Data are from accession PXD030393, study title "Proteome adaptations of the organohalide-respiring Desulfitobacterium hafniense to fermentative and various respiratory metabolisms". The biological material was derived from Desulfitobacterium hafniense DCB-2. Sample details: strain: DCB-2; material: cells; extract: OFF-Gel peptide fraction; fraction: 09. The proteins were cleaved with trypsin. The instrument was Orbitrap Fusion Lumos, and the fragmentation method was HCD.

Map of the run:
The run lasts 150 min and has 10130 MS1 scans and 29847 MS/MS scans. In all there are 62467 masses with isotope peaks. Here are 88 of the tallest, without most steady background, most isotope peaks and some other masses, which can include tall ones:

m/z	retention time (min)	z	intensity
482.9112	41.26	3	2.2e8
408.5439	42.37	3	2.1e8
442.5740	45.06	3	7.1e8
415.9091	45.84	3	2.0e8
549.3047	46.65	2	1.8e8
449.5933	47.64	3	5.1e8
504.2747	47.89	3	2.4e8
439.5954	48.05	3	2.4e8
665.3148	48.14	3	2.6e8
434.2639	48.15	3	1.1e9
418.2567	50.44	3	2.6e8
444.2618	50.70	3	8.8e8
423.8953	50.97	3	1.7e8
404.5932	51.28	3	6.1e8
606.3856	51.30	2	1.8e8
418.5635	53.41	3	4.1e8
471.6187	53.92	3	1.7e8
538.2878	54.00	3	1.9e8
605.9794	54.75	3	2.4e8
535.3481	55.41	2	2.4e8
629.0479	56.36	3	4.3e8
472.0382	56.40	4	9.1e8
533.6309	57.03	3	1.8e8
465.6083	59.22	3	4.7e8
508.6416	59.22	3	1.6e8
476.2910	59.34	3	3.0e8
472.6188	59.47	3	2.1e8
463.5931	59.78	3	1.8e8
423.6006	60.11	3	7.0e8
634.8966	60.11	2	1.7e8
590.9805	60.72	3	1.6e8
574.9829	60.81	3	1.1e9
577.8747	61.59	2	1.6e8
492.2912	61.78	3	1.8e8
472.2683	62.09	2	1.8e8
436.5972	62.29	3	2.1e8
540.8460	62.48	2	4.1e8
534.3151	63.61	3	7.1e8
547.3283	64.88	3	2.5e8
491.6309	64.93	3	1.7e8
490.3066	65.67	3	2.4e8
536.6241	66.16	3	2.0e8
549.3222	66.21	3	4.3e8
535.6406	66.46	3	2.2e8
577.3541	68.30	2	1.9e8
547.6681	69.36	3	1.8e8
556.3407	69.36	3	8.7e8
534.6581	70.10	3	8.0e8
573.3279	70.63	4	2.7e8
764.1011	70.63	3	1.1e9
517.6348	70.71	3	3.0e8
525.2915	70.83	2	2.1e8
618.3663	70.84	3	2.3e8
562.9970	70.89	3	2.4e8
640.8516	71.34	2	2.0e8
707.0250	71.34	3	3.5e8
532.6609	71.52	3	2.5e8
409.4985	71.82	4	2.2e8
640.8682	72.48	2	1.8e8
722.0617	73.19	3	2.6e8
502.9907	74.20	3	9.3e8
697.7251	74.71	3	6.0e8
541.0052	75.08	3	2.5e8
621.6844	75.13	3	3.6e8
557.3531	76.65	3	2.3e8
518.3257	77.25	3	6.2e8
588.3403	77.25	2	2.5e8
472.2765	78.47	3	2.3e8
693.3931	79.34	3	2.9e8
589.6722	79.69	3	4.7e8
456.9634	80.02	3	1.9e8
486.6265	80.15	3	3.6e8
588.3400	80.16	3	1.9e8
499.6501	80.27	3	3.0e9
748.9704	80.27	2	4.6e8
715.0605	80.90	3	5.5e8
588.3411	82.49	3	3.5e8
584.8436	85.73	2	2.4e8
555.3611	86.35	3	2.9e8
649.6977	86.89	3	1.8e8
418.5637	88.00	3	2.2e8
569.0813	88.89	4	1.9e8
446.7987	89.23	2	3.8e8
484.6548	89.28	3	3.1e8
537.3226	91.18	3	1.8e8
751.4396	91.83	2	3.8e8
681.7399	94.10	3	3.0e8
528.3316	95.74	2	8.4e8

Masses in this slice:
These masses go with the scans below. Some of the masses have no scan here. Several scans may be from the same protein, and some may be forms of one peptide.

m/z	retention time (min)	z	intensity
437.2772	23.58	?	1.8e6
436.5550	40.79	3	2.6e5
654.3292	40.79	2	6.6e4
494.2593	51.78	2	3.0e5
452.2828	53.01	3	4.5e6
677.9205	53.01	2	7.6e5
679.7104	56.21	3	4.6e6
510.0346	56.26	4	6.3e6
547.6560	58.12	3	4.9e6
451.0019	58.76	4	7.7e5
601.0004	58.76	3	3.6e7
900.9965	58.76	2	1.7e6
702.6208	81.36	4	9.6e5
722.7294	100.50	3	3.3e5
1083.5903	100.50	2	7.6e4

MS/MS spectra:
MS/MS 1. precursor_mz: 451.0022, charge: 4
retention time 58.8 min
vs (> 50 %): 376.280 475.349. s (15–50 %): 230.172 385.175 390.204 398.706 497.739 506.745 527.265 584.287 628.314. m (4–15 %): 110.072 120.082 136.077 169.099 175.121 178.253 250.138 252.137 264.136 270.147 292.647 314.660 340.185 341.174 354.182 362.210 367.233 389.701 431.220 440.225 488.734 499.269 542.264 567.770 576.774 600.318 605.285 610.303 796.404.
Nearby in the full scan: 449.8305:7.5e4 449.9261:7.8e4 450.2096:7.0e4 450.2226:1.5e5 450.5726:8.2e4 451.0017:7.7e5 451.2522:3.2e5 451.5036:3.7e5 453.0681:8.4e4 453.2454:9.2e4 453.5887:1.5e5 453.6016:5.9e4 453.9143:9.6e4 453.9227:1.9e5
First choice: [TMT6plex]-C[Carbamidomethyl]HTPATDASGVVK[TMT6plex] (prob. 99%)
Source protein: Sulfite reductase, dissimilatory-type beta subunit (Dhaf_0253, B8G0Q2)
Assignments:
- 110.07: imm. H
- 169.10: PA internal
- 230.17: intact tag
- 252.14: TPA-H2O internal
- 264.14: b_2++
- 270.15: TPA internal
- 314.66: b_3++
- 354.18: b_4-H2O++
- 362.21: a_1
- 376.28: y_1
- 385.18: PATD internal
- 389.70: b_5-H2O++
- 390.20: b_1
- 398.71: b_5++
- 440.23: b_6-H2O++
- 475.35: y_2
- 497.74: b_7-H2O++
- 499.27: a_2
- 506.75: b_7++
- 527.27: b_2
- 542.26: b_8++
- 576.77: b_9-H2O++
- 600.32: a_3
- 605.29: b_10-H2O++
- 610.30: b_3-H2O
- 628.31: b_3
- 796.40: b_5

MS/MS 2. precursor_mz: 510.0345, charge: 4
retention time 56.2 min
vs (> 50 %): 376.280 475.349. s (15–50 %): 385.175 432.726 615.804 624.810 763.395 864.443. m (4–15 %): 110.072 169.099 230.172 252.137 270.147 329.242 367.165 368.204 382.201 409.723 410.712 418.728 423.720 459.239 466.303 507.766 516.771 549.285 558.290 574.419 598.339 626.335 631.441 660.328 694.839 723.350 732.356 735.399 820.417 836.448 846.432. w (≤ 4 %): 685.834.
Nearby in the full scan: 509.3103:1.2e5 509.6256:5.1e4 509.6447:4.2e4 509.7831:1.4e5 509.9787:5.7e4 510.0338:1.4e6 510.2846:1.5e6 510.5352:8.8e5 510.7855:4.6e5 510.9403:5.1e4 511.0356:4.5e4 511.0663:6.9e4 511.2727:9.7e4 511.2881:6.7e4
Relative to scan 1, this peptide measures about 236.13 Da heavier. Recurring here: that scan's y_1 and y_2. Moved by the same mass, divided by the ion's charge: that scan's b_1 to 626.34 (b_3 here), b_2 to 763.40 (b_4 here), b_2++ to 382.20 (b_4++ here), b_3 to 864.44 (b_5 here), b_3++ to 432.73 (b_5++ here).
First choice: [TMT6plex]-VHC[Carbamidomethyl]HTPATDASGVVK[TMT6plex] (prob. 99%)
Source protein: Sulfite reductase, dissimilatory-type beta subunit (Dhaf_0253, B8G0Q2)
Assignments:
- 110.07: imm. H
- 169.10: PA internal
- 230.17: intact tag
- 252.14: TPA-H2O internal
- 270.15: TPA internal
- 329.24: b_1
- 376.28: y_1
- 382.20: b_4++
- 385.18: PATD internal
- 423.72: b_5-H2O++
- 432.73: b_5++
- 466.30: b_2
- 475.35: y_2
- 507.77: b_7-H2O++
- 516.77: b_7++
- 558.29: b_8-H2O++
- 574.42: y_3
- 598.34: a_3
- 615.80: b_9-H2O++
- 624.81: b_9++
- 626.34: b_3
- 631.44: y_4
- 660.33: b_10++
- 694.84: b_11-H2O++
- 723.35: b_12-H2O++
- 732.36: b_12++
- 735.40: a_4
- 763.40: b_4
- 836.45: a_5
- 846.43: b_5-H2O
- 864.44: b_5

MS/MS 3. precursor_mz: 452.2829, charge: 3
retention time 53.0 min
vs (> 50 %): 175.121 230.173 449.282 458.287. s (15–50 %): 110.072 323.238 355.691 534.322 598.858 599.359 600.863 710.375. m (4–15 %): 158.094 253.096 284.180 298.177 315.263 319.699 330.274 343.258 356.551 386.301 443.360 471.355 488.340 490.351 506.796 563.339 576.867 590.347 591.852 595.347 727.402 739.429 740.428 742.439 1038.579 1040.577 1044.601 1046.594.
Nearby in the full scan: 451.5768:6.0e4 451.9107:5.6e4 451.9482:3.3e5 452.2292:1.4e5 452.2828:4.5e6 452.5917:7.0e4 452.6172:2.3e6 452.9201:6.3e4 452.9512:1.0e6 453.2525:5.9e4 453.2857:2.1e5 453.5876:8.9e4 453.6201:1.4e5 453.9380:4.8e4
First choice: [TMT6plex]-IDHDK[TMT6plex]IR (prob. 99%)
Source protein: Sulfite reductase, dissimilatory-type beta subunit (Dhaf_0253, B8G0Q2)
Assignments:
- 110.07: imm. H
- 158.09: y_1-NH3
- 175.12: y_1
- 230.17: intact tag
- 253.10: DH internal
- 298.18: b_3++
- 315.26: a_1
- 323.24: y_3++
- 343.26: b_1
- 355.69: b_4++
- 443.36: K[TMT6plex]I-CO internal
- 449.28: y_5++
- 458.29: b_2
- 471.36: K[TMT6plex]I internal
- 506.80: y_6++
- 534.32: b_5++
- 595.35: b_3
- 710.38: b_4

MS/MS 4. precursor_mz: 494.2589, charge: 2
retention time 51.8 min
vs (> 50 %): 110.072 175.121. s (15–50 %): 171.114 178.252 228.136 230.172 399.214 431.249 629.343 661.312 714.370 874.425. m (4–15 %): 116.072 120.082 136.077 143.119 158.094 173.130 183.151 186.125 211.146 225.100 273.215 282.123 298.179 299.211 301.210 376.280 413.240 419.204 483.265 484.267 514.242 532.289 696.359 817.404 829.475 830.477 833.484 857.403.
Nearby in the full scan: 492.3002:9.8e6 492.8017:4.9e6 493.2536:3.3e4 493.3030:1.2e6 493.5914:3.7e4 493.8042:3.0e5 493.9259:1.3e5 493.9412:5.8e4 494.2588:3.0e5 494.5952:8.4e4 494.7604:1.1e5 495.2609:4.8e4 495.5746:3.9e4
First choice: LGGVFDSHR (prob. 99%)
Source protein: siroheme decarboxylase (Dhaf_3349, B8G2L7)
Assignments:
- 110.07: imm. H
- 120.08: imm. F
- 143.12: a_2
- 158.09: y_1-NH3
- 171.11: b_2
- 175.12: y_1
- 225.10: SH internal
- 228.14: b_3
- 399.21: y_3
- 514.24: y_4
- 661.31: y_5
- 817.40: y_7
- 857.40: y_8-NH3
- 874.43: y_8

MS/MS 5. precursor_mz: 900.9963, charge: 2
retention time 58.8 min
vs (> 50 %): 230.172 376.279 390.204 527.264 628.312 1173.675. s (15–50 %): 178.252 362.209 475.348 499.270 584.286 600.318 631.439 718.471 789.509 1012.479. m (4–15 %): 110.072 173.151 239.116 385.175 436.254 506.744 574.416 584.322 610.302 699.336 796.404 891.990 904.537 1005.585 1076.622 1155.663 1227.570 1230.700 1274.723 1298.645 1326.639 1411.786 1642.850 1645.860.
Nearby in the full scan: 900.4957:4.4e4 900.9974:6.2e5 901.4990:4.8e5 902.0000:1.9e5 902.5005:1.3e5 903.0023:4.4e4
Same neutral mass as scan 1, at another charge and at about the same time. The peaks in common include that scan's b_1, b_2, b_3, b_5, b_7++, y_1 and y_2.
First choice: [TMT6plex]-C[Carbamidomethyl]HTPATDASGVVK[TMT6plex] (prob. 99%)
Source protein: Sulfite reductase, dissimilatory-type beta subunit (Dhaf_0253, B8G0Q2)
Assignments:
- 110.07: imm. H
- 230.17: intact tag
- 239.12: HT internal
- 362.21: a_1
- 376.28: y_1
- 385.18: PATD internal
- 390.20: b_1
- 475.35: y_2
- 499.27: a_2
- 506.74: b_7++
- 527.26: b_2
- 574.42: y_3
- 600.32: a_3
- 610.30: b_3-H2O
- 628.31: b_3
- 631.44: y_4
- 718.47: y_5
- 789.51: y_6
- 796.40: b_5
- 891.99: prec-H2O++
- 904.54: y_7
- 1005.59: y_8
- 1012.48: b_7
- 1076.62: y_9
- 1155.66: y_10-H2O
- 1173.68: y_10
- 1227.57: b_10
- 1274.72: y_11
- 1298.65: a_11
- 1326.64: b_11
- 1411.79: y_12

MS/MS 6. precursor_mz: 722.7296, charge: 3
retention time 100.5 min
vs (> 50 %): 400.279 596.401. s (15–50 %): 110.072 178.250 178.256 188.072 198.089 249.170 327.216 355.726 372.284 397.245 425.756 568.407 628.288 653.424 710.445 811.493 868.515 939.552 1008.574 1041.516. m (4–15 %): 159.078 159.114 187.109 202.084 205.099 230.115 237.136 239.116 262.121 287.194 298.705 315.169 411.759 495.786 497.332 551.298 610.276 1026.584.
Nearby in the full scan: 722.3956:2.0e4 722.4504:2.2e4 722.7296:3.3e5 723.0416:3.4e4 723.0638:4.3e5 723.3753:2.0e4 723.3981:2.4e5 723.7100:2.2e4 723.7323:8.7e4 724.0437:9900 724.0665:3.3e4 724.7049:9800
First choice: [TMT6plex]-GLPVGGTGASVSNIVHTQGW (prob. 99%)
Source protein: Sulfite reductase, dissimilatory-type beta subunit (Dhaf_0253, B8G0Q2)
Assignments:
- 110.07: imm. H
- 159.08: GT internal
- 159.11: SV-CO internal
- 187.11: SV internal
- 202.08: SN internal
- 205.10: y_1
- 230.12: TQ internal
- 237.14: VH internal
- 239.12: HT internal
- 262.12: y_2
- 287.19: b_1
- 315.17: SNI internal
- 372.28: a_2
- 400.28: b_2
- 497.33: b_3
- 568.41: a_4
- 596.40: b_4
- 610.28: y_5-H2O
- 628.29: y_5
- 653.42: b_5
- 710.45: b_6
- 811.49: b_7
- 868.52: b_8
- 939.55: b_9
- 1008.57: b_10-H2O
- 1026.58: b_10
- 1041.52: y_9

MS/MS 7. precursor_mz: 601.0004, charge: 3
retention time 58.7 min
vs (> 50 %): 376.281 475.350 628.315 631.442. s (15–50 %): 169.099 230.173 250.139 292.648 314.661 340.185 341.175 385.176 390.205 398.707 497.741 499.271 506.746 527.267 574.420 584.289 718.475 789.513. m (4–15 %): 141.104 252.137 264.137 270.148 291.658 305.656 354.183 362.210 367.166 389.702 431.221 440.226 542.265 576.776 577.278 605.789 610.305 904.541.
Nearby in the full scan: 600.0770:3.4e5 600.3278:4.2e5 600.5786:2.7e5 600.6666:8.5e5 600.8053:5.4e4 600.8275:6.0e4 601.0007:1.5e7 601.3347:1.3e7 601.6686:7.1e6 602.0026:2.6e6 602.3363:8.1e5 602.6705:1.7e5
The same neutral mass as scan 1, in a different charge state and at about the same time. The peaks in common include that scan's b_2++, b_3, b_3++, b_5++, b_7++, b_8++, y_1 and y_2.
First choice: [TMT6plex]-C[Carbamidomethyl]HTPATDASGVVK[TMT6plex] (prob. 99%)
Source protein: Sulfite reductase, dissimilatory-type beta subunit (Dhaf_0253, B8G0Q2)
Assignments:
- 141.10: PA-CO internal
- 169.10: PA internal
- 230.17: intact tag
- 252.14: TPA-H2O internal
- 264.14: b_2++
- 270.15: TPA internal
- 305.66: b_3-H2O++
- 314.66: b_3++
- 354.18: b_4-H2O++
- 362.21: a_1
- 376.28: y_1
- 385.18: PATD internal
- 389.70: b_5-H2O++
- 390.21: b_1
- 398.71: b_5++
- 440.23: b_6-H2O++
- 475.35: y_2
- 497.74: b_7-H2O++
- 499.27: a_2
- 506.75: b_7++
- 527.27: b_2
- 542.27: b_8++
- 574.42: y_3
- 576.78: b_9-H2O++
- 577.28: b_9-H2O++ isotope
- 610.31: b_3-H2O
- 628.32: b_3
- 631.44: y_4
- 718.48: y_5
- 789.51: y_6
- 904.54: y_7

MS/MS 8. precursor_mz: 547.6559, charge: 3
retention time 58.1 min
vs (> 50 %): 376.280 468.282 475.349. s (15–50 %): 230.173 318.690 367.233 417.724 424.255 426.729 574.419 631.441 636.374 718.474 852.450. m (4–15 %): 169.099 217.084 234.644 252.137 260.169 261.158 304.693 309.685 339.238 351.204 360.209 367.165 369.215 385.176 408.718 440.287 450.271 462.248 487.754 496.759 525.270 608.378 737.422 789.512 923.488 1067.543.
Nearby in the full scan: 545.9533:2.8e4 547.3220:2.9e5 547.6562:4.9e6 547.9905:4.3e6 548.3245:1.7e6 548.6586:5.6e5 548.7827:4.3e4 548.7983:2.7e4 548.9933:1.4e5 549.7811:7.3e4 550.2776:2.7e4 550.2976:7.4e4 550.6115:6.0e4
Compared with scan 5, the neutral mass is about 160.03 Da lighter. The peaks in common include that scan's y_1, y_2, y_3, y_4, y_5 and y_6. Shifted by that mass, divided by the ion's charge: that scan's b_2 to 367.23 (b_1 here), b_3 to 468.28 (b_2 here), b_5 to 636.37 (b_4 here), b_7 to 852.45 (b_6 here), b_7++ to 426.73 (b_6++ here).
First choice: [TMT6plex]-HTPATDASGVVK[TMT6plex] (prob. 99%)
Source protein: Sulfite reductase, dissimilatory-type beta subunit (Dhaf_0253, B8G0Q2)
Assignments:
- 169.10: PA internal
- 217.08: TD internal
- 230.17: intact tag
- 234.64: b_2++
- 309.69: b_4-H2O++
- 318.69: b_4++
- 339.24: a_1
- 360.21: b_5-H2O++
- 367.23: b_1
- 369.22: b_5++
- 376.28: y_1
- 385.18: PATD internal
- 417.72: b_6-H2O++
- 426.73: b_6++
- 440.29: a_2
- 450.27: b_2-H2O
- 462.25: b_7++
- 468.28: b_2
- 475.35: y_2
- 496.76: b_8-H2O++
- 525.27: b_9-H2O++
- 574.42: y_3
- 608.38: a_4
- 631.44: y_4
- 636.37: b_4
- 718.47: y_5
- 737.42: b_5
- 789.51: y_6
- 852.45: b_6
- 923.49: b_7
- 1067.54: b_9

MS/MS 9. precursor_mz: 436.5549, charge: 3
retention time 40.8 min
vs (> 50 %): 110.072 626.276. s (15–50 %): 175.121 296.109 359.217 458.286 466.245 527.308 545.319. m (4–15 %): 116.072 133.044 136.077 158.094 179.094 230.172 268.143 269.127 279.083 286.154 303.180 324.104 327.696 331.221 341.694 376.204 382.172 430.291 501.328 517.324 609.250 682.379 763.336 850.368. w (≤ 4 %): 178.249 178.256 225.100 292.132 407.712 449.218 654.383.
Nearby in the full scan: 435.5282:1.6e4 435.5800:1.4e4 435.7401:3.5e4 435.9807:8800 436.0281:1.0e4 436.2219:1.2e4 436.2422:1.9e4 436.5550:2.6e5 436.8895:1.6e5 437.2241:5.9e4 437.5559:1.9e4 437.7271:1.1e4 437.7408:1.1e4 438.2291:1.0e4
First choice: [TMT6plex]-EVSHC[Carbamidomethyl]YQR (prob. 99%)
Source protein: siroheme decarboxylase (Dhaf_3349, B8G2L7)
Assignments:
- 110.07: imm. H
- 133.04: imm. C(cam)
- 136.08: imm. Y
- 158.09: y_1-NH3
- 175.12: y_1
- 225.10: SH internal
- 230.17: intact tag
- 286.15: y_2-NH3
- 292.13: YQ internal
- 296.11: C[Carbamidomethyl]Y-CO internal
- 303.18: y_2
- 324.10: C[Carbamidomethyl]Y internal
- 331.22: a_1
- 341.69: b_4++
- 359.22: b_1
- 382.17: y_5++
- 430.29: a_2
- 449.22: y_3-NH3
- 458.29: b_2
- 466.25: y_3
- 517.32: a_3
- 527.31: b_3-H2O
- 545.32: b_3
- 609.25: y_4-NH3
- 626.28: y_4
- 654.38: a_4
- 682.38: b_4
- 763.34: y_5
- 850.37: y_6

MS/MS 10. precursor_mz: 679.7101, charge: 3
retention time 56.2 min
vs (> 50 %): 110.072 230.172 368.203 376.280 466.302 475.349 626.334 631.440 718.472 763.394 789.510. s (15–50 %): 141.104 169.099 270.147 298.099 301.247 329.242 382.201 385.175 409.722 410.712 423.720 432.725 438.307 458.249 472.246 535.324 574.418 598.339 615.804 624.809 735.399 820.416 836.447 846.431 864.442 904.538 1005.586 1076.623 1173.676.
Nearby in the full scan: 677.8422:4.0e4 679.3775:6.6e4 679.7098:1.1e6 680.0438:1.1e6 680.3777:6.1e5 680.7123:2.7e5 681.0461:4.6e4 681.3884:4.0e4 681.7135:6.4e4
The same neutral mass as scan 2, in a different charge state and at about the same time. The peaks in common include that scan's b_4++, b_5, b_5++, b_9++, y_1, y_2, y_3 and y_4.
First choice: [TMT6plex]-VHC[Carbamidomethyl]HTPATDASGVVK[TMT6plex] (prob. 99%)
Source protein: Sulfite reductase, dissimilatory-type beta subunit (Dhaf_0253, B8G0Q2)
Assignments:
- 110.07: imm. H
- 141.10: PA-CO internal
- 169.10: PA internal
- 230.17: intact tag
- 270.15: TPA internal
- 298.10: HC[Carbamidomethyl] internal
- 301.25: a_1
- 329.24: b_1
- 376.28: y_1
- 382.20: b_4++
- 385.18: PATD internal
- 423.72: b_5-H2O++
- 432.73: b_5++
- 438.31: a_2
- 466.30: b_2
- 472.25: b_6-H2O++
- 475.35: y_2
- 574.42: y_3
- 598.34: a_3
- 615.80: b_9-H2O++
- 624.81: b_9++
- 626.33: b_3
- 631.44: y_4
- 718.47: y_5
- 735.40: a_4
- 763.39: b_4
- 789.51: y_6
- 836.45: a_5
- 846.43: b_5-H2O
- 864.44: b_5
- 904.54: y_7
- 1005.59: y_8
- 1076.62: y_9
- 1173.68: y_10

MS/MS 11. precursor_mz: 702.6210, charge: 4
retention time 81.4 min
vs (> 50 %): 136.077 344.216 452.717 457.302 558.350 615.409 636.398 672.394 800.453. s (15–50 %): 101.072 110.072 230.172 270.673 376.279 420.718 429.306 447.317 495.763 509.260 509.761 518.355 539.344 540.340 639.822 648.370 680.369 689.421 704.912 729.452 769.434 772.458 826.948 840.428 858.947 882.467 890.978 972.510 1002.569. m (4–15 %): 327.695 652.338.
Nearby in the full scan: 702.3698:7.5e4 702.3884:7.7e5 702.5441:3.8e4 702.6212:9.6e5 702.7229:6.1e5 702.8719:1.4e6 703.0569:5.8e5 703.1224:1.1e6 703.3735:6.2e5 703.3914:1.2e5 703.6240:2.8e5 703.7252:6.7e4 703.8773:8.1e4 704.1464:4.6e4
First choice: [TMT6plex]-NITNQYQDELHRPM[Oxidation]WPYK[TMT6plex] (prob. 65%); alternatively [TMT6plex]-NITNQYQDELHRPMW[Oxidation]PYK[TMT6plex] (prob. 15%); alternatively [TMT6plex]-NITNQYQDELHRP[Oxidation]MWPYK[TMT6plex] (prob. 10%); alternatively [TMT6plex]-NITNQYQDELH[Oxidation]RPMWPYK[TMT6plex] (prob. 10%)
Too few site-determining ions to place the modification firmly.
Source protein: Sulfite reductase, dissimilatory-type alpha subunit (Dhaf_0252, B8G0Q1)
Assignments under the best match:
- 101.07: imm. Q
- 110.07: imm. H
- 136.08: imm. Y
- 230.17: intact tag
- 344.22: b_1
- 376.28: y_1
- 429.31: a_2
- 457.30: b_2
- 539.34: y_2
- 540.34: b_3-H2O
- 558.35: b_3
- 636.40: y_3
- 648.37: y_8-CH4SO++
- 672.39: b_4
- 680.37: y_8++
- 772.46: a_5
- 800.45: b_5
- 826.95: y_11-CH4SO++
- 858.95: y_11++
- 1002.57: y_6-CH4SO

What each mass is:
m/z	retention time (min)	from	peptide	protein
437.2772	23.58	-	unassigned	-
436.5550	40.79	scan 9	[TMT6plex]-EVSHC[Carbamidomethyl]YQR	siroheme decarboxylase (B8G2L7)
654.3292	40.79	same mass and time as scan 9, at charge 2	[TMT6plex]-EVSHC[Carbamidomethyl]YQR	siroheme decarboxylase (B8G2L7)
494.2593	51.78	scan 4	LGGVFDSHR	siroheme decarboxylase (B8G2L7)
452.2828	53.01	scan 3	[TMT6plex]-IDHDK[TMT6plex]IR	Sulfite reductase, dissimilatory-type beta subunit (B8G0Q2)
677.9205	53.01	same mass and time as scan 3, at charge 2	[TMT6plex]-IDHDK[TMT6plex]IR	Sulfite reductase, dissimilatory-type beta subunit (B8G0Q2)
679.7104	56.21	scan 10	[TMT6plex]-VHC[Carbamidomethyl]HTPATDASGVVK[TMT6plex]	Sulfite reductase, dissimilatory-type beta subunit (B8G0Q2)
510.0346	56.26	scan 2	[TMT6plex]-VHC[Carbamidomethyl]HTPATDASGVVK[TMT6plex]	Sulfite reductase, dissimilatory-type beta subunit (B8G0Q2)
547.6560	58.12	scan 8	[TMT6plex]-HTPATDASGVVK[TMT6plex]	Sulfite reductase, dissimilatory-type beta subunit (B8G0Q2)
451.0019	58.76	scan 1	[TMT6plex]-C[Carbamidomethyl]HTPATDASGVVK[TMT6plex]	Sulfite reductase, dissimilatory-type beta subunit (B8G0Q2)
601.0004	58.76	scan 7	[TMT6plex]-C[Carbamidomethyl]HTPATDASGVVK[TMT6plex]	Sulfite reductase, dissimilatory-type beta subunit (B8G0Q2)
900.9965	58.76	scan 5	[TMT6plex]-C[Carbamidomethyl]HTPATDASGVVK[TMT6plex]	Sulfite reductase, dissimilatory-type beta subunit (B8G0Q2)
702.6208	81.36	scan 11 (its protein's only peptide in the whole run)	[TMT6plex]-NITNQYQDELHRPM[Oxidation]WPYK[TMT6plex] (site uncertain)	Sulfite reductase, dissimilatory-type alpha subunit (B8G0Q1) (rests on one peptide)
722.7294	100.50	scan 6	[TMT6plex]-GLPVGGTGASVSNIVHTQGW	Sulfite reductase, dissimilatory-type beta subunit (B8G0Q2)
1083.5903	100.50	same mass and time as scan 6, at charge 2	[TMT6plex]-GLPVGGTGASVSNIVHTQGW	Sulfite reductase, dissimilatory-type beta subunit (B8G0Q2)

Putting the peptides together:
- Scans 1, 2, 3, 5, 6, 7, 8 and 10: 5 peptides of Sulfite reductase, dissimilatory-type beta subunit (Dhaf_0253, B8G0Q2). These scans cover residues 107-141 and 191-197 of its 352 residues.
- Scans 4 and 9: 2 peptides of siroheme decarboxylase (Dhaf_3349, B8G2L7). These scans cover residues 53-61 and 270-277 of its 337 residues.